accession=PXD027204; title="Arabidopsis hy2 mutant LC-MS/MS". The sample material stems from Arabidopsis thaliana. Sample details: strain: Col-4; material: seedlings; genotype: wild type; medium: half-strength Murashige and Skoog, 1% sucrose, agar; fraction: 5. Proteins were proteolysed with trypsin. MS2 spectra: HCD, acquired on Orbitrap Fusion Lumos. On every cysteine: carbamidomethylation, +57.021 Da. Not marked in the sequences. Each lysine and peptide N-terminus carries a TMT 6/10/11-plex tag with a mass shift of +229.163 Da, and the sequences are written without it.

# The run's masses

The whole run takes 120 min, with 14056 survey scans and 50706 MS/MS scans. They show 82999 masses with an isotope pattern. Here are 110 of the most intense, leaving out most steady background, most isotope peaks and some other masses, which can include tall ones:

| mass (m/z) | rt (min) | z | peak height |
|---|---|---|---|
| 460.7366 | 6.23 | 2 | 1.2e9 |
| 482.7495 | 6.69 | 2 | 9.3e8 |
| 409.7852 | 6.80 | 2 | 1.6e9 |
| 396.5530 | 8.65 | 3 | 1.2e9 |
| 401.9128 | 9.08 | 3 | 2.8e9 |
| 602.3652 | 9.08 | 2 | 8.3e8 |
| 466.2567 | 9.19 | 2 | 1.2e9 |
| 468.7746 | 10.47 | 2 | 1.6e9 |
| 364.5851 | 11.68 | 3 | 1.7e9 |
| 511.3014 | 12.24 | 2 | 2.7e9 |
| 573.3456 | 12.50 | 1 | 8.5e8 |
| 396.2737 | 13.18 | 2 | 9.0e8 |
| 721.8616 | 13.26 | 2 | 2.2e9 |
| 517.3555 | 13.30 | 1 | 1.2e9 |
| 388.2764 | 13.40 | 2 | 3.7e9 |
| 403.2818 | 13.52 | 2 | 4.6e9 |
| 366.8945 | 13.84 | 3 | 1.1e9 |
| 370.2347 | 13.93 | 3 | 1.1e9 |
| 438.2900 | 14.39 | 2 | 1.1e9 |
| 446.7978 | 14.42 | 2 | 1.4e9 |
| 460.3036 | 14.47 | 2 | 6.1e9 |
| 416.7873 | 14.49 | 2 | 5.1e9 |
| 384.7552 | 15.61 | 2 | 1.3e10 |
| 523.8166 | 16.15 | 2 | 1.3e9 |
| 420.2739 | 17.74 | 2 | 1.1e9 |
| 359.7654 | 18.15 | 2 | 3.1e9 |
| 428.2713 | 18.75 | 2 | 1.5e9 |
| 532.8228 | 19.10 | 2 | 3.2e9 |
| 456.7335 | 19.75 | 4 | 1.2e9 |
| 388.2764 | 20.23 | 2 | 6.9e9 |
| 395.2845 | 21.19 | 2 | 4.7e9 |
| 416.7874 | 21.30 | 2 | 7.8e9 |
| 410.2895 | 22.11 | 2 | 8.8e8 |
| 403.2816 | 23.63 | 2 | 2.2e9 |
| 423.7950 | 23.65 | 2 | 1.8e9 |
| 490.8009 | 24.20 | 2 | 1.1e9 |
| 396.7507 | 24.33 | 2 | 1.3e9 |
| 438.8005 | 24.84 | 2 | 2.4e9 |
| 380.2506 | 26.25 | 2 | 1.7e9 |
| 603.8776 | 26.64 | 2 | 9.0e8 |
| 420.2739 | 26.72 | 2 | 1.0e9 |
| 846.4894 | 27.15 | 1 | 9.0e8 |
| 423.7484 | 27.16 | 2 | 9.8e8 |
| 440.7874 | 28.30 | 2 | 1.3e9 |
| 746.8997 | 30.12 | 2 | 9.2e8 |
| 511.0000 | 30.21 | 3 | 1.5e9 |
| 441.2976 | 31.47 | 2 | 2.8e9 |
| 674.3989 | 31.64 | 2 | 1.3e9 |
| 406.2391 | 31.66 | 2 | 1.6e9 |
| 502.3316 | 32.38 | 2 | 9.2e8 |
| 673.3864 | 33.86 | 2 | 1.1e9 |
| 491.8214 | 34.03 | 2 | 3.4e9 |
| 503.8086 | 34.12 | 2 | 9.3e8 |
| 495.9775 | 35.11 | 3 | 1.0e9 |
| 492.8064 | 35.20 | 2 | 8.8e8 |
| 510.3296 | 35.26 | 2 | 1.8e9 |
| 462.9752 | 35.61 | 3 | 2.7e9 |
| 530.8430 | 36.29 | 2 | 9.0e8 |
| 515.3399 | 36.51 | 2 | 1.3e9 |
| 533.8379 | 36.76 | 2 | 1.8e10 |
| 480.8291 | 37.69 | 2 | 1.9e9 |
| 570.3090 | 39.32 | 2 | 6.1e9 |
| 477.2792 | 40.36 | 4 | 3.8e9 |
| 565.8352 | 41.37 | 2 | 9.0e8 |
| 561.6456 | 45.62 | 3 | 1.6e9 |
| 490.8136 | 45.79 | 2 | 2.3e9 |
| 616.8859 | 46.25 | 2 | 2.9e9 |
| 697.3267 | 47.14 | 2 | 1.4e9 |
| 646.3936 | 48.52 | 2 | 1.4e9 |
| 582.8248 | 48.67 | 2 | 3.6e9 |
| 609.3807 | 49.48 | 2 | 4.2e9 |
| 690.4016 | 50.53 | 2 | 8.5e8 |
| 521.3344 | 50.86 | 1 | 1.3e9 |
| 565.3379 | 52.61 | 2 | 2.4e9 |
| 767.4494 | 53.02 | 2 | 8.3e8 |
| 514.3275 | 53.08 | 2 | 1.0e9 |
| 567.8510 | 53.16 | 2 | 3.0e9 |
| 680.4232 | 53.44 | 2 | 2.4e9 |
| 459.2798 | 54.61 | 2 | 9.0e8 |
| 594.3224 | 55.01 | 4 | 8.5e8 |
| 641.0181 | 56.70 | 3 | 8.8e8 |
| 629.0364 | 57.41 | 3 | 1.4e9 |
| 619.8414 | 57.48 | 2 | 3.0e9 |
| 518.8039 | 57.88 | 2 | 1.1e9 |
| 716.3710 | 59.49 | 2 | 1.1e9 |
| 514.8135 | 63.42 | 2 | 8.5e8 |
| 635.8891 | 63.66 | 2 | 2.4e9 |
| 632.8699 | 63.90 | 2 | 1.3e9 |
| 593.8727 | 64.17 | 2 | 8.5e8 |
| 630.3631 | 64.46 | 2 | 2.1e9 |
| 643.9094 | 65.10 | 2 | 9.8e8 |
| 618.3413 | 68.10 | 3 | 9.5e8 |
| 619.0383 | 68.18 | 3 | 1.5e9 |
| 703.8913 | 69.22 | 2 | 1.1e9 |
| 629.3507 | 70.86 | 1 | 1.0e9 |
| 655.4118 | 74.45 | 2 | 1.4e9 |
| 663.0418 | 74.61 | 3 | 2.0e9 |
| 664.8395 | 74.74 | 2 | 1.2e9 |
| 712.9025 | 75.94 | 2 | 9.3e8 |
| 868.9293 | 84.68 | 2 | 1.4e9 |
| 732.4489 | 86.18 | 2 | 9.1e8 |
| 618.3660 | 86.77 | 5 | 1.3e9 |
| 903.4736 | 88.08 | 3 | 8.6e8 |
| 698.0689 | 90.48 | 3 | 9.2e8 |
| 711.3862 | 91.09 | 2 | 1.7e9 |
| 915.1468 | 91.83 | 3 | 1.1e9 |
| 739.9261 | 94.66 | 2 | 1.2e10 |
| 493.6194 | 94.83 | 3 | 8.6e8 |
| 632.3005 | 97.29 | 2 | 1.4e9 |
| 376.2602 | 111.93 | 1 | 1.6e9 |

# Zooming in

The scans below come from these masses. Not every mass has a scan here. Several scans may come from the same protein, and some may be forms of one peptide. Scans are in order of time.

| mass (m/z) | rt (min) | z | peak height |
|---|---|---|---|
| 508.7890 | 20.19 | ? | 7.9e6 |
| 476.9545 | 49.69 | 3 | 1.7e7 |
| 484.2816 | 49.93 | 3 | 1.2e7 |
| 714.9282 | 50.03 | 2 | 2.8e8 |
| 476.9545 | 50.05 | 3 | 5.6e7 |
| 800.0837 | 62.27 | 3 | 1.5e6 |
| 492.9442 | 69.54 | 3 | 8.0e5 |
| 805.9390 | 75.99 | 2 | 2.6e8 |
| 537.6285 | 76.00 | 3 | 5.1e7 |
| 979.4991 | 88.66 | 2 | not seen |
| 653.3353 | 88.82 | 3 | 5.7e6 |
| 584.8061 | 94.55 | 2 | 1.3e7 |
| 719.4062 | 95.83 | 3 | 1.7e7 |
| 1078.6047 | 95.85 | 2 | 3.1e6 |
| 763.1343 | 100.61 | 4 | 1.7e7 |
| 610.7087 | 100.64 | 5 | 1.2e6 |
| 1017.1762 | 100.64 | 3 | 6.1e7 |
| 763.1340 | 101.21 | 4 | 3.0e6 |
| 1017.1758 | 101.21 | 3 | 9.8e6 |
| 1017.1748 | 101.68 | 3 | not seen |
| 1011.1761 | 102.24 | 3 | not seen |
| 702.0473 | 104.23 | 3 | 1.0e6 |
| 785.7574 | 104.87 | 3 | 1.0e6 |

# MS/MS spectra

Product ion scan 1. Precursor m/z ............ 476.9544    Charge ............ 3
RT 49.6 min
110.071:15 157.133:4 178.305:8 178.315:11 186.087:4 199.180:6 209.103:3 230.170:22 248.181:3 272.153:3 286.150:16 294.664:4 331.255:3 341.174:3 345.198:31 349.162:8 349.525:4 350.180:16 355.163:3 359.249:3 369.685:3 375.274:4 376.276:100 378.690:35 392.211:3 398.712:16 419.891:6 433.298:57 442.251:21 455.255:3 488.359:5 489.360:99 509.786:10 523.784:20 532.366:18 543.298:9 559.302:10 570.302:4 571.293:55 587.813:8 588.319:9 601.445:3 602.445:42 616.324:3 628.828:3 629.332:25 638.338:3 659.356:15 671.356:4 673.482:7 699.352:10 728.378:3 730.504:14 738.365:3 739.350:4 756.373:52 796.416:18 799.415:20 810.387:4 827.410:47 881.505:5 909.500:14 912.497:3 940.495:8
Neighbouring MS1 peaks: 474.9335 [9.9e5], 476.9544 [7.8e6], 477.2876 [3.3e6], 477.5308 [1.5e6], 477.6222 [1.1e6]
Annotation: 376.276 [y1] | 489.360 [y2] | 602.445 [y3] | 673.482 [y4] | 730.504 [y5] | 345.198 [b1] | 442.251 [b2] | 571.293 [b3] | 699.352 [b4] | 756.373 [b5] | 827.410 [b6] | 940.495 [b7] | 359.249 [y1-17] | 738.365 [b5-18] | 739.350 [b5-17] | 810.387 [b6-17] | 543.298 [a3] | 671.356 [a4] | 728.378 [a5] | 799.415 [a6] | 912.497 [a7] | 186.087 [internal-QG] | 355.163 [internal-PEQ] | 230.170 [tag ion]
Leading candidate: DPEQGALLK
P(correct): 99%
Source protein: Chlorophyll a-b binding protein CP26, chloroplastic (LHCB5, Q9XF89)
Probable co-eluting peptide: LSGGDHIHAGTVVGK (4+), giving 433.298 [y2] | 532.366 [y3] | 659.356 [b5] | 796.416 [b6] | 909.500 [b7]

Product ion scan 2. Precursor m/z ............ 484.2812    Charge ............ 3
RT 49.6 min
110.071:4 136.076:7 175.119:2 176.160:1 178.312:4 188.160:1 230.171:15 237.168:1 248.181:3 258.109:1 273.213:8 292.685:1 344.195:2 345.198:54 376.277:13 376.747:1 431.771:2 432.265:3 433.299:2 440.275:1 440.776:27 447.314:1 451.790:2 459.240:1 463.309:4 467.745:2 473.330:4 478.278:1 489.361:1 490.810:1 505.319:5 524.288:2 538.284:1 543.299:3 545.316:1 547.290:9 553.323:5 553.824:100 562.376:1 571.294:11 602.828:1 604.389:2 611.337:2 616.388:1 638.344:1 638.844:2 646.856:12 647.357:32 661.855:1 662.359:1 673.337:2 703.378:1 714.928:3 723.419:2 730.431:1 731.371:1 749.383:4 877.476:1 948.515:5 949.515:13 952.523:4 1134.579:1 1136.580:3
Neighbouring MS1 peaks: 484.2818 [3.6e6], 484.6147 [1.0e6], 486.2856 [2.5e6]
Annotation: none made
Leading candidate: none found

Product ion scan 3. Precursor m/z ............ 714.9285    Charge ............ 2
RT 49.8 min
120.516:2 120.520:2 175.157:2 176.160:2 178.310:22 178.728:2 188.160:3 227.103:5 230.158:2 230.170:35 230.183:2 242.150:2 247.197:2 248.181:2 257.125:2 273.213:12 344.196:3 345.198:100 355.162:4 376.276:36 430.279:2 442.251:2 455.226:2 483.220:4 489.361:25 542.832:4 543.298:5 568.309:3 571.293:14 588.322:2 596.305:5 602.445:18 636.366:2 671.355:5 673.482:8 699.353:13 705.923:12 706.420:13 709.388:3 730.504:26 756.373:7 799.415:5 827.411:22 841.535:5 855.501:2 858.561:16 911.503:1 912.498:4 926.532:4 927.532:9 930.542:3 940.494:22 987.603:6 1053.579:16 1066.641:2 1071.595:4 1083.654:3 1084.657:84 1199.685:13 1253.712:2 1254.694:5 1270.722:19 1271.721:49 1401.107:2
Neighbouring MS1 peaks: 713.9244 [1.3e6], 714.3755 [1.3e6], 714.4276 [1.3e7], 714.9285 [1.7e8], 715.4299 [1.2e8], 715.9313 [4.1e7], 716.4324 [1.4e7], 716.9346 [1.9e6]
The same neutral mass as scan 1, at another charge and at about the same time. Recurring here: that scan's b5, b6, b7, y1, y2, y3, y4 and y5.
Annotation: 376.276 [y1] | 489.361 [y2] | 602.445 [y3] | 673.482 [y4] | 730.504 [y5] | 858.561 [y6] | 987.603 [y7] | 1084.657 [y8] | 542.832 [y8^2] | 345.198 [b1] | 442.251 [b2] | 571.293 [b3] | 699.353 [b4] | 756.373 [b5] | 827.411 [b6] | 940.494 [b7] | 1053.579 [b8] | 841.535 [y6-17] | 1066.641 [y8-18] | 543.298 [a3] | 671.355 [a4] | 799.415 [a6] | 912.498 [a7] | 705.923 [prec-18^2] | 706.420 [prec-17^2] | 227.103 [internal-PE] | 242.150 [internal-GAL] | 257.125 [internal-QGA] | 355.162 [internal-PEQ] | 483.220 [internal-PEQGA] | 596.305 [internal-PEQGAL] | 230.170 [tag ion]
Leading candidate: DPEQGALLK
P(correct): 99%
Source protein: Chlorophyll a-b binding protein CP26, chloroplastic (LHCB5, Q9XF89)

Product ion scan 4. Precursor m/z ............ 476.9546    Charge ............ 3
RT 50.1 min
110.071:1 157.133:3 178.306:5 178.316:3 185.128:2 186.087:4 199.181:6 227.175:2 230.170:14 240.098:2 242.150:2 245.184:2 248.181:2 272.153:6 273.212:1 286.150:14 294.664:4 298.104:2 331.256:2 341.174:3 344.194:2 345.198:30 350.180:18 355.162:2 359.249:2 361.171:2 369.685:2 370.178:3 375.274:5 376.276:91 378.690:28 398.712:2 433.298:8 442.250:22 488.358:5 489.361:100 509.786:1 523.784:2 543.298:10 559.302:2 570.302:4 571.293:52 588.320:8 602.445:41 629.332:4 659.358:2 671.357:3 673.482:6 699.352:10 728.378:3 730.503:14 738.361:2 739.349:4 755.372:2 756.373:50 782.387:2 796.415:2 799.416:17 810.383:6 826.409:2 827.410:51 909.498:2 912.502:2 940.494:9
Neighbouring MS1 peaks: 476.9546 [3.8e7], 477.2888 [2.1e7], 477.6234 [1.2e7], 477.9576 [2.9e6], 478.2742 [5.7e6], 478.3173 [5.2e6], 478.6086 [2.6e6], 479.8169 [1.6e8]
The same neutral mass as scan 3, at another charge and at about the same time. The peaks in common include that scan's b5, b6, b7, y1, y2, y3, y4 and y5.
Annotation: 376.276 [y1] | 489.361 [y2] | 245.184 [y2^2] | 602.445 [y3] | 673.482 [y4] | 730.503 [y5] | 345.198 [b1] | 442.250 [b2] | 571.293 [b3] | 699.352 [b4] | 756.373 [b5] | 827.410 [b6] | 940.494 [b7] | 359.249 [y1-17] | 738.361 [b5-18] | 739.349 [b5-17] | 810.383 [b6-17] | 543.298 [a3] | 671.357 [a4] | 728.378 [a5] | 799.416 [a6] | 912.502 [a7] | 157.133 [internal-AL-28] | 185.128 [internal-AL] | 186.087 [internal-QG] | 199.181 [internal-LL-28] | 227.175 [internal-LL] | 242.150 [internal-GAL] | 355.162 [internal-PEQ] | 230.170 [tag ion]
Leading candidate: DPEQGALLK
P(correct): 99%
Source protein: Chlorophyll a-b binding protein CP26, chloroplastic (LHCB5, Q9XF89)

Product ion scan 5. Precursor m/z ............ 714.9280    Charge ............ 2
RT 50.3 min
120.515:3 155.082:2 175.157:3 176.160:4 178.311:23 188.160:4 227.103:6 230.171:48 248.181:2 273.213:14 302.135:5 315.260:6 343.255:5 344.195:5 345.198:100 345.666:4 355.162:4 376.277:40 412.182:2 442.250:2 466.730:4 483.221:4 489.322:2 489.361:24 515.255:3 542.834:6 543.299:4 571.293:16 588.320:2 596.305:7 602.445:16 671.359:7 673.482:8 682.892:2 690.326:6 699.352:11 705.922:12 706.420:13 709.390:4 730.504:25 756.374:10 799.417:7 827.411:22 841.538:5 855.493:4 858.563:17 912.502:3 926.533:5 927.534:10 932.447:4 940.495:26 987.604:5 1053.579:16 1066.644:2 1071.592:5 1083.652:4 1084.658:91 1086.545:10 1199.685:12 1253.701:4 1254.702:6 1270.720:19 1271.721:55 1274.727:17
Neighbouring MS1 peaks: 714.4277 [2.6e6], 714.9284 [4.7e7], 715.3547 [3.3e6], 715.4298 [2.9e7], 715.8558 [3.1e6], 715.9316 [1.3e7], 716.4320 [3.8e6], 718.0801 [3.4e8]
Same neutral mass as scan 1, in a different charge state. Shared peaks include that scan's b5, b6, b7, y1, y2, y3, y4 and y5.
Annotation: 376.277 [y1] | 489.361 [y2] | 602.445 [y3] | 673.482 [y4] | 730.504 [y5] | 858.563 [y6] | 987.604 [y7] | 1084.658 [y8] | 542.834 [y8^2] | 345.198 [b1] | 442.250 [b2] | 571.293 [b3] | 699.352 [b4] | 756.374 [b5] | 827.411 [b6] | 940.495 [b7] | 1053.579 [b8] | 841.538 [y6-17] | 1066.644 [y8-18] | 543.299 [a3] | 671.359 [a4] | 799.417 [a6] | 912.502 [a7] | 705.922 [prec-18^2] | 706.420 [prec-17^2] | 227.103 [internal-PE] | 355.162 [internal-PEQ] | 412.182 [internal-PEQG] | 483.221 [internal-PEQGA] | 596.305 [internal-PEQGAL] | 230.171 [tag ion]
Leading candidate: DPEQGALLK
P(correct): 99%
Source protein: Chlorophyll a-b binding protein CP26, chloroplastic (LHCB5, Q9XF89)

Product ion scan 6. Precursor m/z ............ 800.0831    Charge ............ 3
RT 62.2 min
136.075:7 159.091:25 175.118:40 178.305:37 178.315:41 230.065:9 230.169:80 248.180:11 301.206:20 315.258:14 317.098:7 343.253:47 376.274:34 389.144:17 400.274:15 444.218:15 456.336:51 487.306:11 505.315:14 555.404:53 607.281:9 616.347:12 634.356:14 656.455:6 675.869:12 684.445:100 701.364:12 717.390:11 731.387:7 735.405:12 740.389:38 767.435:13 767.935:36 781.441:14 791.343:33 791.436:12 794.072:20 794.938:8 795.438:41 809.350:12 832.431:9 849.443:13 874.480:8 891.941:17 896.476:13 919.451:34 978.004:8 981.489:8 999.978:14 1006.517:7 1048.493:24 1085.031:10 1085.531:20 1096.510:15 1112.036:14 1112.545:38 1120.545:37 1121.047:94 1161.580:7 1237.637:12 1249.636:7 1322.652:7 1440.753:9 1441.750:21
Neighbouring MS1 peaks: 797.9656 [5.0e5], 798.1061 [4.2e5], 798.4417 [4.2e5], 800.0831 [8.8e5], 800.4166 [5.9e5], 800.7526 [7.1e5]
Annotation: 175.118 [y1] | 444.218 [y4] | 607.281 [y5] | 809.350 [y6] | 1237.637 [y8] | 675.869 [y9^2] | 740.389 [y10^2] | 891.941 [y13^2] | 999.978 [y15^2] | 301.206 [b1] | 400.274 [b2] | 487.306 [b3] | 616.347 [b4] | 717.390 [b5] | 919.451 [b7] | 1048.493 [b8] | 1161.580 [b9] | 795.438 [b11^2] | 896.476 [b12^2] | 978.004 [b13^2] | 1006.517 [b14^2] | 791.343 [y6-18] | 731.387 [y10-18^2] | 794.072 [prec-18^3] | 136.075 [immonium Y] | 159.091 [immonium W] | 230.169 [tag ion]
Leading candidate: AVSETSDELAKW[Oxidation]YGPDR
P(correct): 90%
Source protein: Chlorophyll a-b binding protein CP26, chloroplastic (LHCB5, Q9XF89)

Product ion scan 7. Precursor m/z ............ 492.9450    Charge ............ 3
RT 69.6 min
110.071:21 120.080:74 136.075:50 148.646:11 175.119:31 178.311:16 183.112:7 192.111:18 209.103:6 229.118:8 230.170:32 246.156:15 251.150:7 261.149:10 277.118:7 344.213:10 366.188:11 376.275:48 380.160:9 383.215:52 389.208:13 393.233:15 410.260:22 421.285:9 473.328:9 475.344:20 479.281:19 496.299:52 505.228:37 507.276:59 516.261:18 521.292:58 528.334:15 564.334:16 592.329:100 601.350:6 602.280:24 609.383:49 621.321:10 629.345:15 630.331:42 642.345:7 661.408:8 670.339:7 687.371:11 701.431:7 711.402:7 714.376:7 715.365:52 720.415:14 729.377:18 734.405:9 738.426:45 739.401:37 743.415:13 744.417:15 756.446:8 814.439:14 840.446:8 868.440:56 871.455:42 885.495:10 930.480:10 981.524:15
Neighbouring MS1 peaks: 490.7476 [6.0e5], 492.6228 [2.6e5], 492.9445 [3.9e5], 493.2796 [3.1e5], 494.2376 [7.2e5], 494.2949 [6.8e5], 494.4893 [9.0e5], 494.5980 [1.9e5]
Annotation: 175.119 [y1] | 246.156 [y2] | 383.215 [y3] | 192.111 [y3^2] | 496.299 [y4] | 609.383 [y5] | 738.426 [y6] | 885.495 [y7] | 393.233 [b1] | 521.292 [b2] | 592.329 [b3] | 739.401 [b4] | 868.440 [b5] | 981.524 [b6] | 366.188 [y3-17] | 720.415 [y6-18] | 564.334 [a3] | 711.402 [a4] | 840.446 [a5] | 209.103 [internal-HA] | 251.150 [internal-IH] | 277.118 [internal-FE] | 110.071 [immonium H] | 120.080 [immonium F] | 136.075 [immonium Y] | 230.170 [tag ion]
Leading candidate: YQAFELIHAR
P(correct): 99%
Source protein: Chlorophyll a-b binding protein CP26, chloroplastic (LHCB5, Q9XF89)

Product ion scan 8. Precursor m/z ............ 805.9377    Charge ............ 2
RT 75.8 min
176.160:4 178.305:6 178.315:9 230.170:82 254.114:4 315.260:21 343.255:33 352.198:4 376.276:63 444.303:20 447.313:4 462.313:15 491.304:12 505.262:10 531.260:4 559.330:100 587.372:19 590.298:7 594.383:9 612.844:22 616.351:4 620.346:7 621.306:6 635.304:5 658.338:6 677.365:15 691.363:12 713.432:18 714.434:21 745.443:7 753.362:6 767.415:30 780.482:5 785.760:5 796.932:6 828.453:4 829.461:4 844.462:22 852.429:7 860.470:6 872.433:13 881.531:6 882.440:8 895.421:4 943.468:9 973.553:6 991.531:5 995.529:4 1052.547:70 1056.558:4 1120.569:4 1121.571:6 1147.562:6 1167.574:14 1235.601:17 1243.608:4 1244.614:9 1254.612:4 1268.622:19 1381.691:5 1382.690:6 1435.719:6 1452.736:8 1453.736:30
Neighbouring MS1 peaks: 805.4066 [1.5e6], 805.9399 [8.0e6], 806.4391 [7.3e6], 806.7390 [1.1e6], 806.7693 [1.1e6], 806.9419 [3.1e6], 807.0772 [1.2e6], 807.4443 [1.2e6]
Annotation: 376.276 [y1] | 491.304 [y2] | 620.346 [y3] | 767.415 [y4] | 882.440 [y5] | 995.529 [y6] | 1052.547 [y7] | 1167.574 [y8] | 1268.622 [y9] | 343.255 [b1] | 444.303 [b2] | 559.330 [b3] | 616.351 [b4] | 844.462 [b6] | 991.531 [b7] | 1120.569 [b8] | 1235.601 [b9] | 315.260 [a1] | 796.932 [prec-18^2] | 230.170 [tag ion] | 1121.571 [b8 M+1]
Leading candidate: ITN[Deamidated]GLDFEDK
P(correct): 99%
Source protein: Chlorophyll a-b binding protein CP26, chloroplastic (LHCB5, Q9XF89)

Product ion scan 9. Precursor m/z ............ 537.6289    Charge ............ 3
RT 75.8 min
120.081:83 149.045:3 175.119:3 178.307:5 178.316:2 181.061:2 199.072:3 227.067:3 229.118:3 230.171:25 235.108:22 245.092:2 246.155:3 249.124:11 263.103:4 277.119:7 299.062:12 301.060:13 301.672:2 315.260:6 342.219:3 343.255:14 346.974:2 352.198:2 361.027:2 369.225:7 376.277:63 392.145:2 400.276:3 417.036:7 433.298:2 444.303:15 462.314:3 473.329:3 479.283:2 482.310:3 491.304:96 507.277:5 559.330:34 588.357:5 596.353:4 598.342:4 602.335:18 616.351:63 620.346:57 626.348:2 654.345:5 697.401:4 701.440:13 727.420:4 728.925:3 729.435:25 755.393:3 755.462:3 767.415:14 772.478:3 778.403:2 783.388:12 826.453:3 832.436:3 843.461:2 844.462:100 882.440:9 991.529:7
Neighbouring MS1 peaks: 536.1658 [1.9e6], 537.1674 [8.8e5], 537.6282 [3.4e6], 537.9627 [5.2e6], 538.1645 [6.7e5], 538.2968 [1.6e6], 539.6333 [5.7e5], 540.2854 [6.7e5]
The same neutral mass as scan 8, in a different charge state and at about the same time. Recurring here: that scan's b4, b6, b7, y1, y2, y3, y4 and y5.
Annotation: 376.277 [y1] | 491.304 [y2] | 246.155 [y2^2] | 620.346 [y3] | 767.415 [y4] | 882.440 [y5] | 343.255 [b1] | 444.303 [b2] | 559.330 [b3] | 616.351 [b4] | 729.435 [b5] | 844.462 [b6] | 991.529 [b7] | 602.335 [y3-18] | 301.672 [y3-18^2] | 598.342 [b4-18] | 826.453 [b6-18] | 315.260 [a1] | 588.357 [a4] | 701.440 [a5] | 229.118 [internal-LD] | 235.108 [internal-DF-28] | 249.124 [internal-FE-28] | 263.103 [internal-DF] | 277.119 [internal-FE] | 392.145 [internal-DFE] | 120.081 [immonium F] | 230.171 [tag ion]
Leading candidate: ITN[Deamidated]GLDFEDK
P(correct): 99%
Source protein: Chlorophyll a-b binding protein CP26, chloroplastic (LHCB5, Q9XF89)

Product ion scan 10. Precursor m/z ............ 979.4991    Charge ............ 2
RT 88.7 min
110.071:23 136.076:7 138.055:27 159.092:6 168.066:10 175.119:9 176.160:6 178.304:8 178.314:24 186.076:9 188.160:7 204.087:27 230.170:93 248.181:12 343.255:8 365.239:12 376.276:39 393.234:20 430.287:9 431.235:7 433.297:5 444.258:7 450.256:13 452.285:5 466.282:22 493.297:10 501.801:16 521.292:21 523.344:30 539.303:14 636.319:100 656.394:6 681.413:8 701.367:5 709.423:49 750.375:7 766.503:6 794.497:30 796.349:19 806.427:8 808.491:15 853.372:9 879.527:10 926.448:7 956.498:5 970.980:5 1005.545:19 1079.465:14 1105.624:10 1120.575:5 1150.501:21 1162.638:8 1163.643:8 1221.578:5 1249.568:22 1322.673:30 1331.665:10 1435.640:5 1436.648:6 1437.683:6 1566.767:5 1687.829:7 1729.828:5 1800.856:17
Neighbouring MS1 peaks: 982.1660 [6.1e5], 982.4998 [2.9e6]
Annotation: 376.276 [y1] | 523.344 [y2] | 709.423 [y3] | 808.491 [y4] | 879.527 [y5] | 1105.624 [y7] | 1162.638 [y8] | 1322.673 [y9] | 393.234 [b1] | 450.256 [b2] | 521.292 [b3] | 636.319 [b4] | 796.349 [b5] | 853.372 [b6] | 1079.465 [b8] | 1150.501 [b9] | 1249.568 [b10] | 1435.640 [b11] | 365.239 [a1] | 493.297 [a3] | 1221.578 [a10] | 970.980 [prec-17^2] | 136.076 [immonium Y] | 159.092 [immonium W] | 230.170 [tag ion] | 1163.643 [y8 M+1] | 1436.648 [b11 M+1]
Leading candidate: YGAN[Deamidated]CGPEAVWFK
P(correct): 99%
Source protein: Chlorophyll a-b binding protein CP26, chloroplastic (LHCB5, Q9XF89)

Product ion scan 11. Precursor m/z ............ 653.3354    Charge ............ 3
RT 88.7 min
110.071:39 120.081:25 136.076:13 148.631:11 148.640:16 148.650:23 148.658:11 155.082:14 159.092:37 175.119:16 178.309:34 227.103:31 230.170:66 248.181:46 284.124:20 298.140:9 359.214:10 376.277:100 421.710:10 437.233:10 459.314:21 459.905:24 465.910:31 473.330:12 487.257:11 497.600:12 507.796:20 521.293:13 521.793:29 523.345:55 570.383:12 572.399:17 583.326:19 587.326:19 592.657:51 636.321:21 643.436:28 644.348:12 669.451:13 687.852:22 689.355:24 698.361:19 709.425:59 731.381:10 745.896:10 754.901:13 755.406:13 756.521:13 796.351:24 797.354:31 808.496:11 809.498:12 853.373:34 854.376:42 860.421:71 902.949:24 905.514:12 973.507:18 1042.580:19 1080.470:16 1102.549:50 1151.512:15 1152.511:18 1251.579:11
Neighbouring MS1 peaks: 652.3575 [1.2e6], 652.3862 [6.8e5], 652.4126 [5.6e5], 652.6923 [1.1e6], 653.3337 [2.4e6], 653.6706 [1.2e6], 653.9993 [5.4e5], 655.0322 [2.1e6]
Same neutral mass as scan 10, in a different charge state and at about the same time. The peaks in common include that scan's b3, b4, b5, b6, y1, y2, y3 and y4.
Annotation: 376.277 [y1] | 523.345 [y2] | 709.425 [y3] | 808.496 [y4] | 521.293 [b3] | 636.321 [b4] | 796.351 [b5] | 853.373 [b6] | 284.124 [internal-GPE] | 298.140 [internal-PEA] | 120.081 [immonium F] | 136.076 [immonium Y] | 159.092 [immonium W] | 230.170 [tag ion]
Leading candidate: YGAN[Deamidated]CGPEAVWFK
P(correct): 99%
Source protein: Chlorophyll a-b binding protein CP26, chloroplastic (LHCB5, Q9XF89)

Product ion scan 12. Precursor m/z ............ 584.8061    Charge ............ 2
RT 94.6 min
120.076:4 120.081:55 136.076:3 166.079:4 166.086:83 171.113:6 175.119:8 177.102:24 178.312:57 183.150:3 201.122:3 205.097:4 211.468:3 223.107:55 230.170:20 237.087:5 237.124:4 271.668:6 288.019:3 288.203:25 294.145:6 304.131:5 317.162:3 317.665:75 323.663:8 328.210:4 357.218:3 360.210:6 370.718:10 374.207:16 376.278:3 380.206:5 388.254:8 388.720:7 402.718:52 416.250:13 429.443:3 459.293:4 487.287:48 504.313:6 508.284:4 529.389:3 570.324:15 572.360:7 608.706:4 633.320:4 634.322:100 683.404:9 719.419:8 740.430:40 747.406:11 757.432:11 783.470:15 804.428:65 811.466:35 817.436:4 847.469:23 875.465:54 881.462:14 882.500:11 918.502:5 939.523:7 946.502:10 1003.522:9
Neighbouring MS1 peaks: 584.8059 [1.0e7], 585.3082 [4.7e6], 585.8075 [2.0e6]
Annotation: 166.086 [y1] | 223.107 [y2] | 294.145 [y3] | 416.250 [b1] | 487.287 [b2] | 634.322 [b3] | 747.406 [b4] | 804.428 [b5] | 875.465 [b6] | 946.502 [b7] | 1003.522 [b8] | 205.097 [y2-18] | 570.324 [b3-64] | 683.404 [b4-64] | 740.430 [b5-64] | 811.466 [b6-64] | 882.500 [b7-64] | 939.523 [b8-64] | 388.254 [a1] | 459.293 [a2] | 847.469 [a6] | 918.502 [a7] | 171.113 [internal-LG] | 120.081 [immonium F] | 230.170 [tag ion]
Leading candidate: WAM[Oxidation]LGAAGF
P(correct): 99%
Source protein: Chlorophyll a-b binding protein CP26, chloroplastic (LHCB5, Q9XF89)

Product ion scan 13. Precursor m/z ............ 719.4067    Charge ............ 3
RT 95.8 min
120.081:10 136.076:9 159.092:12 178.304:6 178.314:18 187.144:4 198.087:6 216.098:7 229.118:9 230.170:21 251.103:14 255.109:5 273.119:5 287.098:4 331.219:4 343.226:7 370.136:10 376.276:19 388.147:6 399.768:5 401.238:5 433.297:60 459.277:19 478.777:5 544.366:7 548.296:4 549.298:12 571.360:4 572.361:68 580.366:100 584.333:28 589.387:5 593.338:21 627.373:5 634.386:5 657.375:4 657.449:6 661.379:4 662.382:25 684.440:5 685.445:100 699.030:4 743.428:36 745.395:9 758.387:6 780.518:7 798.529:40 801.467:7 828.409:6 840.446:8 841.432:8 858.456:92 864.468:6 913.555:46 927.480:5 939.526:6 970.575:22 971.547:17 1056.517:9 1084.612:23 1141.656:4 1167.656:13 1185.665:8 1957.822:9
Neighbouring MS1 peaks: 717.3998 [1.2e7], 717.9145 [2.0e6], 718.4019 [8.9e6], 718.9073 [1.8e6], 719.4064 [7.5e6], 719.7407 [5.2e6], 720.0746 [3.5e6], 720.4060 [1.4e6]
Annotation: 376.276 [y1] | 433.297 [y2] | 580.366 [y3] | 743.428 [y4] | 858.456 [y5] | 971.547 [y6] | 331.219 [b1] | 459.277 [b3] | 572.361 [b4] | 685.445 [b5] | 798.529 [b6] | 913.555 [b7] | 970.575 [b8] | 1084.612 [b9] | 1185.665 [b10] | 841.432 [y5-17] | 780.518 [b6-18] | 1167.656 [b10-18] | 544.366 [a4] | 657.449 [a5] | 198.087 [internal-NT-18] | 216.098 [internal-NT] | 229.118 [internal-LD] | 255.109 [internal-GNT-18] | 273.119 [internal-GNT] | 287.098 [internal-DGN] | 388.147 [internal-DGNT] | 120.081 [immonium F] | 136.076 [immonium Y] | 230.170 [tag ion]
Leading candidate: TGALLLDGNTLN[Deamidated]YFGK
P(correct): 99%
Source protein: Chlorophyll a-b binding protein CP26, chloroplastic (LHCB5, Q9XF89)

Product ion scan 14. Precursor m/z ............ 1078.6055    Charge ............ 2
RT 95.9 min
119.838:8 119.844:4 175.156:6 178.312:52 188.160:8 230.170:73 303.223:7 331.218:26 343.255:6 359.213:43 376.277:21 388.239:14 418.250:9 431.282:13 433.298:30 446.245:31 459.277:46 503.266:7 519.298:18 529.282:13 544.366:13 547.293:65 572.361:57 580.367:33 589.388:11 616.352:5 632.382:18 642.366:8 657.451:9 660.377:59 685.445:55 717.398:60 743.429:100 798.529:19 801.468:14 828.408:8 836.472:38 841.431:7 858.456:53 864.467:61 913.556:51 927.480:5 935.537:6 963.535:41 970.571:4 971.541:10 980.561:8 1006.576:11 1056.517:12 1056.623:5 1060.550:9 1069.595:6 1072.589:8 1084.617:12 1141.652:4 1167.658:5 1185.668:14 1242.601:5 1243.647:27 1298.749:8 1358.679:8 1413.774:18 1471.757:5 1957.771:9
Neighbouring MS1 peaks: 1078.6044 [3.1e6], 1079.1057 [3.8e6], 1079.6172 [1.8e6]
The same neutral mass as scan 13, in a different charge state and at about the same time. Recurring here: scan 13's b9, b10, y1, y2, y3, y4, y5 and y6.
Annotation: 376.277 [y1] | 433.298 [y2] | 580.367 [y3] | 743.429 [y4] | 858.456 [y5] | 971.541 [y6] | 1072.589 [y7] | 1243.647 [y9] | 1358.679 [y10] | 1471.757 [y11] | 331.218 [b1] | 388.239 [b2] | 459.277 [b3] | 572.361 [b4] | 685.445 [b5] | 798.529 [b6] | 913.556 [b7] | 970.571 [b8] | 1084.617 [b9] | 1185.668 [b10] | 1298.749 [b11] | 1413.774 [b12] | 841.431 [y5-17] | 1167.658 [b10-18] | 303.223 [a1] | 431.282 [a3] | 544.366 [a4] | 657.451 [a5] | 1056.623 [a9] | 1069.595 [prec-18^2] | 230.170 [tag ion]
Leading candidate: TGALLLDGNTLN[Deamidated]YFGK
P(correct): 99%
Source protein: Chlorophyll a-b binding protein CP26, chloroplastic (LHCB5, Q9XF89)

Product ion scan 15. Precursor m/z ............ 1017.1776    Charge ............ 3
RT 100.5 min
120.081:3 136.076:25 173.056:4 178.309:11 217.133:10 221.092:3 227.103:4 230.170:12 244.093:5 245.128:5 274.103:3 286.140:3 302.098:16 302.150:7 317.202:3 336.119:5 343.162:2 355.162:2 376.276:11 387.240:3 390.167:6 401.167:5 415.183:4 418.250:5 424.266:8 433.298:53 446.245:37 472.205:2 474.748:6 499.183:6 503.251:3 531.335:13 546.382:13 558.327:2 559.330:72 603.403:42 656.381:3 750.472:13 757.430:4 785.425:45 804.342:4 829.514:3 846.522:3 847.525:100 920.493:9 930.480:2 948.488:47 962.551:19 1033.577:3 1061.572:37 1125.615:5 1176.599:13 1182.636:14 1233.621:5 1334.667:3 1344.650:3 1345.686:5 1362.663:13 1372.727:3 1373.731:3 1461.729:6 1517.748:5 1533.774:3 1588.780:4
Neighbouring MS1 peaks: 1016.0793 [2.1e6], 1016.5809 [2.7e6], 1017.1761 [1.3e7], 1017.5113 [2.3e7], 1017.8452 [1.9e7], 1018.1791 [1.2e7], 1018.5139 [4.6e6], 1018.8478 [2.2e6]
Annotation: 376.276 [y1] | 433.298 [y2] | 546.382 [y3] | 603.403 [y4] | 750.472 [y5] | 847.525 [y6] | 424.266 [y6^2] | 962.551 [y7] | 1125.615 [y8] | 1182.636 [y9] | 1517.748 [y12] | 1588.780 [y13] | 317.202 [b1] | 446.245 [b2] | 559.330 [b3] | 656.381 [b4] | 785.425 [b5] | 948.488 [b6] | 1061.572 [b7] | 1176.599 [b8] | 1233.621 [b9] | 1362.663 [b10] | 1461.729 [b11] | 930.480 [b6-18] | 1344.650 [b10-18] | 418.250 [a2] | 531.335 [a3] | 757.430 [a5] | 920.493 [a6] | 1033.577 [a7] | 1334.667 [a10] | 173.056 [internal-N[Deamidated]G] | 217.133 [internal-PF-28] | 221.092 [internal-YG] | 227.103 [internal-PE] | 244.093 [internal-AGD] | 245.128 [internal-PF] | 286.140 [internal-LN[Deamidated]G] | 302.098 [internal-N[Deamidated]GE] | 302.150 [internal-PFG] | 336.119 [internal-GDY] | 343.162 [internal-VAGD] | 390.167 [internal-PEY] | 401.167 [internal-N[Deamidated]GEV] | 415.183 [internal-LN[Deamidated]GE] | 499.183 [internal-DYGY] | 503.251 [internal-IPEY] | 120.081 [immonium F] | 136.076 [immonium Y] | 230.170 [tag ion]
Leading candidate: SEIPEYLN[Deamidated]GEVAGDYGYDPFGLGK
P(correct): 99%
Source protein: Chlorophyll a-b binding protein CP26, chloroplastic (LHCB5, Q9XF89)

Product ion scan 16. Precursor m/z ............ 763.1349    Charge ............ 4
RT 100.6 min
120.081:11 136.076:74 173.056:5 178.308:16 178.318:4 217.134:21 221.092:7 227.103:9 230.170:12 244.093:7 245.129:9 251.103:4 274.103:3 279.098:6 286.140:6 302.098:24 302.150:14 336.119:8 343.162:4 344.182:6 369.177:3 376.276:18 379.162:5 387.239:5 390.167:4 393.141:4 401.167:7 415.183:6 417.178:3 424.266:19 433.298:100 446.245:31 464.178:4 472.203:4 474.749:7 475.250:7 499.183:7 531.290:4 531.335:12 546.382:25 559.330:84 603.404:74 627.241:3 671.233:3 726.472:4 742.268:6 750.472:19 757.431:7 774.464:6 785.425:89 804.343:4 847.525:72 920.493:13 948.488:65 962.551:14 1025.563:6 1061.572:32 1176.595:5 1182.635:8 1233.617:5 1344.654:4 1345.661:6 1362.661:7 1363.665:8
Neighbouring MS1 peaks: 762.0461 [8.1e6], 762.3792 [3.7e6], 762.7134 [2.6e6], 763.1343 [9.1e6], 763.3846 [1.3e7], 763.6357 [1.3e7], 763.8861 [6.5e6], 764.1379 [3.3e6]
The same neutral mass as scan 15, in a different charge state and at about the same time. Recurring here: that scan's y2, y3, y4, y5, y6, y6^2, y7 and y9.
Annotation: 376.276 [y1] | 433.298 [y2] | 546.382 [y3] | 603.404 [y4] | 750.472 [y5] | 847.525 [y6] | 424.266 [y6^2] | 962.551 [y7] | 1182.635 [y9] | 446.245 [b2] | 559.330 [b3] | 785.425 [b5] | 948.488 [b6] | 1061.572 [b7] | 1176.595 [b8] | 1233.617 [b9] | 1362.661 [b10] | 1344.654 [b10-18] | 531.335 [a3] | 757.431 [a5] | 920.493 [a6] | 173.056 [internal-N[Deamidated]G] | 217.134 [internal-PF-28] | 221.092 [internal-YG] | 227.103 [internal-PE] | 244.093 [internal-AGD] | 245.129 [internal-PF] | 251.103 [internal-DY-28] | 279.098 [internal-DY] | 286.140 [internal-LN[Deamidated]G] | 302.098 [internal-N[Deamidated]GE] | 302.150 [internal-PFG] | 336.119 [internal-GDY] | 343.162 [internal-VAGD] | 390.167 [internal-PEY] | 393.141 [internal-GDYG] | 401.167 [internal-N[Deamidated]GEV] | 415.183 [internal-LN[Deamidated]GE] | 417.178 [internal-DPFG] | 499.183 [internal-DYGY] | 120.081 [immonium F] | 136.076 [immonium Y] | 230.170 [tag ion] | 1345.661 [b10-18 M+1] | 1363.665 [b10 M+1]
Leading candidate: SEIPEYLN[Deamidated]GEVAGDYGYDPFGLGK
P(correct): 99%
Source protein: Chlorophyll a-b binding protein CP26, chloroplastic (LHCB5, Q9XF89)

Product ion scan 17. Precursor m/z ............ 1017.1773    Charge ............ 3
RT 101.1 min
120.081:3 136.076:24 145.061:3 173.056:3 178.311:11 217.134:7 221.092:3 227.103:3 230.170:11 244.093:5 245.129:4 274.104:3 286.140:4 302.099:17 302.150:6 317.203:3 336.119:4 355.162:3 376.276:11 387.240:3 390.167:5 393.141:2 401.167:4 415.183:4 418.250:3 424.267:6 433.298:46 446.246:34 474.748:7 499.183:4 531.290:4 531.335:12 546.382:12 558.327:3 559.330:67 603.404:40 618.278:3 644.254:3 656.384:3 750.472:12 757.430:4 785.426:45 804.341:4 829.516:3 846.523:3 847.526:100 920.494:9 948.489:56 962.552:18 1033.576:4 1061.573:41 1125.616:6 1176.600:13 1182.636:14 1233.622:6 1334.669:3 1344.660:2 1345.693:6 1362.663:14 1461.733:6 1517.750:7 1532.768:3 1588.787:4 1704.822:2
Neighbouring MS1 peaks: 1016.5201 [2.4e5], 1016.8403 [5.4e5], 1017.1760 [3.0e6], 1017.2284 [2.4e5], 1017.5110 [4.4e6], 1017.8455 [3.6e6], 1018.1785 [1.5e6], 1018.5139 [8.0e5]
Same neutral mass as scan 16, at another charge. The peaks in common include scan 16's y2, y3, y4, y5, y6, y6^2, y7 and y9.
Annotation: 376.276 [y1] | 433.298 [y2] | 546.382 [y3] | 603.404 [y4] | 750.472 [y5] | 847.526 [y6] | 424.267 [y6^2] | 962.552 [y7] | 1125.616 [y8] | 1182.636 [y9] | 1345.693 [y10] | 1517.750 [y12] | 1588.787 [y13] | 317.203 [b1] | 446.246 [b2] | 559.330 [b3] | 656.384 [b4] | 785.426 [b5] | 948.489 [b6] | 1061.573 [b7] | 1176.600 [b8] | 1233.622 [b9] | 1362.663 [b10] | 1461.733 [b11] | 1532.768 [b12] | 1704.822 [b14] | 1344.660 [b10-18] | 418.250 [a2] | 531.335 [a3] | 757.430 [a5] | 920.494 [a6] | 1033.576 [a7] | 1334.669 [a10] | 145.061 [internal-N[Deamidated]G-28] | 173.056 [internal-N[Deamidated]G] | 217.134 [internal-PF-28] | 221.092 [internal-YG] | 227.103 [internal-PE] | 244.093 [internal-AGD] | 245.129 [internal-PF] | 286.140 [internal-LN[Deamidated]G] | 302.099 [internal-N[Deamidated]GE] | 302.150 [internal-PFG] | 336.119 [internal-GDY] | 390.167 [internal-PEY] | 393.141 [internal-GDYG] | 401.167 [internal-N[Deamidated]GEV] | 415.183 [internal-LN[Deamidated]GE] | 499.183 [internal-DYGY] | 618.278 [internal-PEYLN[Deamidated]] | 120.081 [immonium F] | 136.076 [immonium Y] | 230.170 [tag ion]
Leading candidate: SEIPEYLN[Deamidated]GEVAGDYGYDPFGLGK
P(correct): 99%
Source protein: Chlorophyll a-b binding protein CP26, chloroplastic (LHCB5, Q9XF89)

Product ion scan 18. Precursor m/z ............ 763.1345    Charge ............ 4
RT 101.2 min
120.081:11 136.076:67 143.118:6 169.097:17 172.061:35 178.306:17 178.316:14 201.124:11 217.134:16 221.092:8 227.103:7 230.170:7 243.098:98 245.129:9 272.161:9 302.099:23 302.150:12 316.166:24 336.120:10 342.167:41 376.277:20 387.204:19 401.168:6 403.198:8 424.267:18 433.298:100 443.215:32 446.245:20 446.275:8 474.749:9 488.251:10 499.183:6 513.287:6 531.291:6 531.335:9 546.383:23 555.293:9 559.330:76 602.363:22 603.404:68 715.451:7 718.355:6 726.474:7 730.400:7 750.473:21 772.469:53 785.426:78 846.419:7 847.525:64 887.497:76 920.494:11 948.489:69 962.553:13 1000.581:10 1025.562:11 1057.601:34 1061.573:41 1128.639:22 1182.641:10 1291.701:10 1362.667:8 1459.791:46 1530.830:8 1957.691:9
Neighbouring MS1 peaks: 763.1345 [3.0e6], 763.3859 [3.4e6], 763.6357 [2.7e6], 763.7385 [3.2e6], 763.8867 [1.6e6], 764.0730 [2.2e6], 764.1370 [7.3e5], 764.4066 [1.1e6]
Same neutral mass as scan 17, at another charge and at about the same time. Shared peaks include that scan's y2, y3, y4, y5, y6, y6^2, y7 and y9.
Annotation: 376.277 [y1] | 433.298 [y2] | 546.383 [y3] | 603.404 [y4] | 750.473 [y5] | 847.525 [y6] | 424.267 [y6^2] | 962.553 [y7] | 1182.641 [y9] | 446.245 [b2] | 559.330 [b3] | 785.426 [b5] | 948.489 [b6] | 1061.573 [b7] | 1362.667 [b10] | 531.335 [a3] | 920.494 [a6] | 217.134 [internal-PF-28] | 221.092 [internal-YG] | 227.103 [internal-PE] | 245.129 [internal-PF] | 302.099 [internal-N[Deamidated]GE] | 302.150 [internal-PFG] | 336.120 [internal-GDY] | 401.168 [internal-N[Deamidated]GEV] | 499.183 [internal-DYGY] | 120.081 [immonium F] | 136.076 [immonium Y] | 230.170 [tag ion]
Leading candidate: SEIPEYLN[Deamidated]GEVAGDYGYDPFGLGK
P(correct): 85%
Source protein: Chlorophyll a-b binding protein CP26, chloroplastic (LHCB5, Q9XF89)

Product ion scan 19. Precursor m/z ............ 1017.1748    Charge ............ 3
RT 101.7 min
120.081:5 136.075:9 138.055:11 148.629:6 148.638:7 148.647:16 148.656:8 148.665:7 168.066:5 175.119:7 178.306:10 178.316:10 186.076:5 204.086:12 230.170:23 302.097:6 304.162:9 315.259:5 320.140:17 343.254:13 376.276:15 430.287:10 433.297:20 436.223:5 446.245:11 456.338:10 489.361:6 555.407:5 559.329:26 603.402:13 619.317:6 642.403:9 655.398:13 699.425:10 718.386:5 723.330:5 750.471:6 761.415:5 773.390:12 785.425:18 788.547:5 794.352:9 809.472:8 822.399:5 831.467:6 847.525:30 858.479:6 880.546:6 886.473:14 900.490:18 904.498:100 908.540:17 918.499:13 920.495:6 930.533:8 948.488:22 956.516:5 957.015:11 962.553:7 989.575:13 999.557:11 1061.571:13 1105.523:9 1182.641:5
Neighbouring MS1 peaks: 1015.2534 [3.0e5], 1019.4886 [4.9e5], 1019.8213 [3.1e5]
Same neutral mass as scan 18, at another charge. Shared peaks include that scan's b7, y1, y2, y4, y5, y6, y7 and y9.
Annotation: 376.276 [y1] | 433.297 [y2] | 603.402 [y4] | 750.471 [y5] | 847.525 [y6] | 962.553 [y7] | 1182.641 [y9] | 446.245 [b2] | 559.329 [b3] | 785.425 [b5] | 948.488 [b6] | 1061.571 [b7] | 920.495 [a6] | 302.097 [internal-N[Deamidated]GE] | 120.081 [immonium F] | 136.075 [immonium Y] | 230.170 [tag ion]
Leading candidate: SEIPEYLN[Deamidated]GEVAGDYGYDPFGLGK
P(correct): 90%
Source protein: Chlorophyll a-b binding protein CP26, chloroplastic (LHCB5, Q9XF89)

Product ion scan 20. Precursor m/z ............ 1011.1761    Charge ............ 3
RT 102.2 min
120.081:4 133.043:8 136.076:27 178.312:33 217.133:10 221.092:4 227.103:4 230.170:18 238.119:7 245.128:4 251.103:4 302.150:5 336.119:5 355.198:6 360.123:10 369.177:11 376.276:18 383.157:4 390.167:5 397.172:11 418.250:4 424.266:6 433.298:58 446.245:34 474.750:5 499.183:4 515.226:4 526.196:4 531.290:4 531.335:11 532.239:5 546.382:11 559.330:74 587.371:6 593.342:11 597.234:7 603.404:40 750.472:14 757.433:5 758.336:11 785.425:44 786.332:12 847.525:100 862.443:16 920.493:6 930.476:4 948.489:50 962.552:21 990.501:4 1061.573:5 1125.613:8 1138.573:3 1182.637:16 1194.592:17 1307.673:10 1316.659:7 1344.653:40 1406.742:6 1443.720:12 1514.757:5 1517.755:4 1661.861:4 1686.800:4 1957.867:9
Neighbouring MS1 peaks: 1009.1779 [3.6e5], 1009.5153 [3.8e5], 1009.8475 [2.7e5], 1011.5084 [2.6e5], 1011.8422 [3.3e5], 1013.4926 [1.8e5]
Compared with scan 19, the neutral mass is about 18.00 Da lighter. Shared peaks include that scan's b7, y1, y2, y4, y5, y6, y7 and y9.
Annotation: 376.276 [y1] | 433.298 [y2] | 546.382 [y3] | 603.404 [y4] | 750.472 [y5] | 847.525 [y6] | 424.266 [y6^2] | 962.552 [y7] | 1125.613 [y8] | 1182.637 [y9] | 1517.755 [y12] | 446.245 [b2] | 559.330 [b3] | 785.425 [b5] | 948.489 [b6] | 1061.573 [b7] | 1344.653 [b10] | 1443.720 [b11] | 1514.757 [b12] | 1686.800 [b14] | 930.476 [b6-18] | 418.250 [a2] | 531.335 [a3] | 757.433 [a5] | 920.493 [a6] | 1316.659 [a10] | 217.133 [internal-PF-28] | 221.092 [internal-YG] | 227.103 [internal-PE] | 245.128 [internal-PF] | 302.150 [internal-PFG] | 336.119 [internal-GDY] | 383.157 [internal-N[Ammonia-loss]GEV] | 390.167 [internal-PEY] | 397.172 [internal-LN[Ammonia-loss]GE] | 499.183 [internal-DYGY] | 120.081 [immonium F] | 136.076 [immonium Y] | 230.170 [tag ion]
Leading candidate: SEIPEYLN[Ammonia-loss]GEVAGDYGYDPFGLGK
P(correct): 70%
Source protein: Chlorophyll a-b binding protein CP26, chloroplastic (LHCB5, Q9XF89), if the peptide is right

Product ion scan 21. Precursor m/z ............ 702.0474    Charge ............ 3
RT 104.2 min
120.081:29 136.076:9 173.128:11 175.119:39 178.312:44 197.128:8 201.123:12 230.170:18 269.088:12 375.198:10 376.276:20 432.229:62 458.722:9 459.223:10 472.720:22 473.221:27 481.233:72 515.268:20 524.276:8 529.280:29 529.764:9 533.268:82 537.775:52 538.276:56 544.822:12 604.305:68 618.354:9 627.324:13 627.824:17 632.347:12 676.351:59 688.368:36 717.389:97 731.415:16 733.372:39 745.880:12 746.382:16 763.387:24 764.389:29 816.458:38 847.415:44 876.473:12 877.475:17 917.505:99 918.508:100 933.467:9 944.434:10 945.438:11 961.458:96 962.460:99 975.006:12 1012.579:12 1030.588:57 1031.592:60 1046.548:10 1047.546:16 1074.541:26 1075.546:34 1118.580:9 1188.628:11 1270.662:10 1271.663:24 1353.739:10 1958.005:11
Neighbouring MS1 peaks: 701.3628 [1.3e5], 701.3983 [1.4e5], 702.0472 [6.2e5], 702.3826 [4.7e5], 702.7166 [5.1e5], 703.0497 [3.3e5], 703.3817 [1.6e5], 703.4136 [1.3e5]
Annotation: 175.119 [y1] | 375.198 [y3] | 533.268 [y5] | 604.305 [y6] | 717.389 [y7] | 816.458 [y8] | 917.505 [y9] | 1030.588 [y10] | 432.229 [b2] | 529.280 [b3] | 676.351 [b4] | 733.372 [b5] | 847.415 [b6] | 961.458 [b7] | 1074.541 [b8] | 459.223 [y4-17] | 1012.579 [y10-18] | 1353.739 [y13-18] | 944.434 [b7-17] | 1270.662 [b10-18] | 933.467 [a7] | 1046.548 [a8] | 173.128 [internal-TV-28] | 201.123 [internal-TV] | 120.081 [immonium F] | 230.170 [tag ion] | 918.508 [y9 M+1] | 945.438 [b7-17 M+1] | 962.460 [b7 M+1] | 1031.592 [y10 M+1] | 1075.546 [b8 M+1]
Leading candidate: SDPFGNNLLTVIAGTAER
P(correct): 99%
Source protein: Chlorophyll a-b binding protein CP26, chloroplastic (LHCB5, Q9XF89)

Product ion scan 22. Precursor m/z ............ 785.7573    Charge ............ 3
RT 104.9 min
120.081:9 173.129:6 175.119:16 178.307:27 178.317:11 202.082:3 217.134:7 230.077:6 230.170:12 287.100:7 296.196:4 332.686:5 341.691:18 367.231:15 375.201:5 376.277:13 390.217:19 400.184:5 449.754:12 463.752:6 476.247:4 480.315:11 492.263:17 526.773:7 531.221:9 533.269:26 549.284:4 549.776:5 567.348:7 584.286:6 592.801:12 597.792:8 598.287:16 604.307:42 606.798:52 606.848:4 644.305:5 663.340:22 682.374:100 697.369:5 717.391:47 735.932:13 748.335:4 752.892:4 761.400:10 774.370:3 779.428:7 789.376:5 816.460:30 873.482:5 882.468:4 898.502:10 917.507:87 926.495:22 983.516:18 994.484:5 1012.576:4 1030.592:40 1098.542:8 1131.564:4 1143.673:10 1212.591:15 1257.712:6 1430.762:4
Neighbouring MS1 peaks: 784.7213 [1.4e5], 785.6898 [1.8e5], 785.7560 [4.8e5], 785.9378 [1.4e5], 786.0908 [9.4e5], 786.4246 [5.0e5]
Compared with scan 21, the neutral mass is about 251.13 Da heavier. The peaks in common include that scan's y1, y3, y5, y6, y7, y8, y9 and y10. Shifted by that mass: that scan's b6 to 1098.542 (b8 here), b7 to 1212.591 (b9 here).
Annotation: 175.119 [y1] | 375.201 [y3] | 476.247 [y4] | 533.269 [y5] | 604.307 [y6] | 717.391 [y7] | 816.460 [y8] | 917.507 [y9] | 1030.592 [y10] | 1143.673 [y11] | 1257.712 [y12] | 367.231 [b1] | 480.315 [b2] | 567.348 [b3] | 682.374 [b4] | 341.691 [b4^2] | 779.428 [b5] | 390.217 [b5^2] | 926.495 [b6] | 463.752 [b6^2] | 983.516 [b7] | 492.263 [b7^2] | 1098.542 [b8] | 549.776 [b8^2] | 1212.591 [b9] | 606.798 [b9^2] | 663.340 [b10^2] | 1012.576 [y10-18] | 332.686 [b4-18^2] | 597.792 [b9-18^2] | 598.287 [b9-17^2] | 898.502 [a6] | 202.082 [internal-N[Deamidated]N-28] | 230.077 [internal-N[Deamidated]N] | 287.100 [internal-GN[Deamidated]N] | 400.184 [internal-GN[Deamidated]NL] | 531.221 [internal-PFGN[Deamidated]N] | 644.305 [internal-PFGN[Deamidated]NL] | 120.081 [immonium F] | 230.170 [tag ion]
Leading candidate: HLSDPFGN[Deamidated]NLLTVIAGTAER
P(correct): 85%
Source protein: Chlorophyll a-b binding protein CP26, chloroplastic (LHCB5, Q9XF89)

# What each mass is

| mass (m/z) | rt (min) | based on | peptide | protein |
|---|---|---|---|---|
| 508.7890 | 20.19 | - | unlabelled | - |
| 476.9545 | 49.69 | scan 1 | DPEQGALLK | LHCB5 |
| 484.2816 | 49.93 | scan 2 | unlabelled | - |
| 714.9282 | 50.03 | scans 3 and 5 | DPEQGALLK | LHCB5 |
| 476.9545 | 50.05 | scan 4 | DPEQGALLK | LHCB5 |
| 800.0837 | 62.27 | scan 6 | AVSETSDELAKW[Oxidation]YGPDR | LHCB5 |
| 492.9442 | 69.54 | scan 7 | YQAFELIHAR | LHCB5 |
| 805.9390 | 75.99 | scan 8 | ITN[Deamidated]GLDFEDK | LHCB5 |
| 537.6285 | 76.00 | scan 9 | ITN[Deamidated]GLDFEDK | LHCB5 |
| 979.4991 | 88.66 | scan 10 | YGAN[Deamidated]CGPEAVWFK | LHCB5 |
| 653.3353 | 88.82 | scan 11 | YGAN[Deamidated]CGPEAVWFK | LHCB5 |
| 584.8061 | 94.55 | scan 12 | WAM[Oxidation]LGAAGF | LHCB5 |
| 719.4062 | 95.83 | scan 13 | TGALLLDGNTLN[Deamidated]YFGK | LHCB5 |
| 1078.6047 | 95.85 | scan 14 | TGALLLDGNTLN[Deamidated]YFGK | LHCB5 |
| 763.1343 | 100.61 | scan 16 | SEIPEYLN[Deamidated]GEVAGDYGYDPFGLGK | LHCB5 |
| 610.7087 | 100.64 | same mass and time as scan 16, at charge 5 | SEIPEYLN[Deamidated]GEVAGDYGYDPFGLGK | LHCB5 |
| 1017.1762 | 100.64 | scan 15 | SEIPEYLN[Deamidated]GEVAGDYGYDPFGLGK | LHCB5 |
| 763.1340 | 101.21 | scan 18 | SEIPEYLN[Deamidated]GEVAGDYGYDPFGLGK | LHCB5 |
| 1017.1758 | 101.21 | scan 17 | SEIPEYLN[Deamidated]GEVAGDYGYDPFGLGK | LHCB5 |
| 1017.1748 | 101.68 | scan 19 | SEIPEYLN[Deamidated]GEVAGDYGYDPFGLGK | LHCB5 |
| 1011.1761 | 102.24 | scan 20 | SEIPEYLN[Ammonia-loss]GEVAGDYGYDPFGLGK (uncertain) | LHCB5, if the peptide is right |
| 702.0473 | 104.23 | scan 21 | SDPFGNNLLTVIAGTAER | LHCB5 |
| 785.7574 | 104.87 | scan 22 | HLSDPFGN[Deamidated]NLLTVIAGTAER | LHCB5 |

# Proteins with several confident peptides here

- Scans 1, 3, 4, 5, 6, 7, 8, 9, 10, 11, 12, 13, 14, 15, 16, 17, 18, 19, 21 and 22: 10 peptides of Chlorophyll a-b binding protein CP26, chloroplastic (LHCB5, Q9XF89). These scans cover residues 51-67, 79-102, 110-128, 137-165, 190-199, 214-222 and 257-276 of its 280 residues. Scan 20 may belong here too.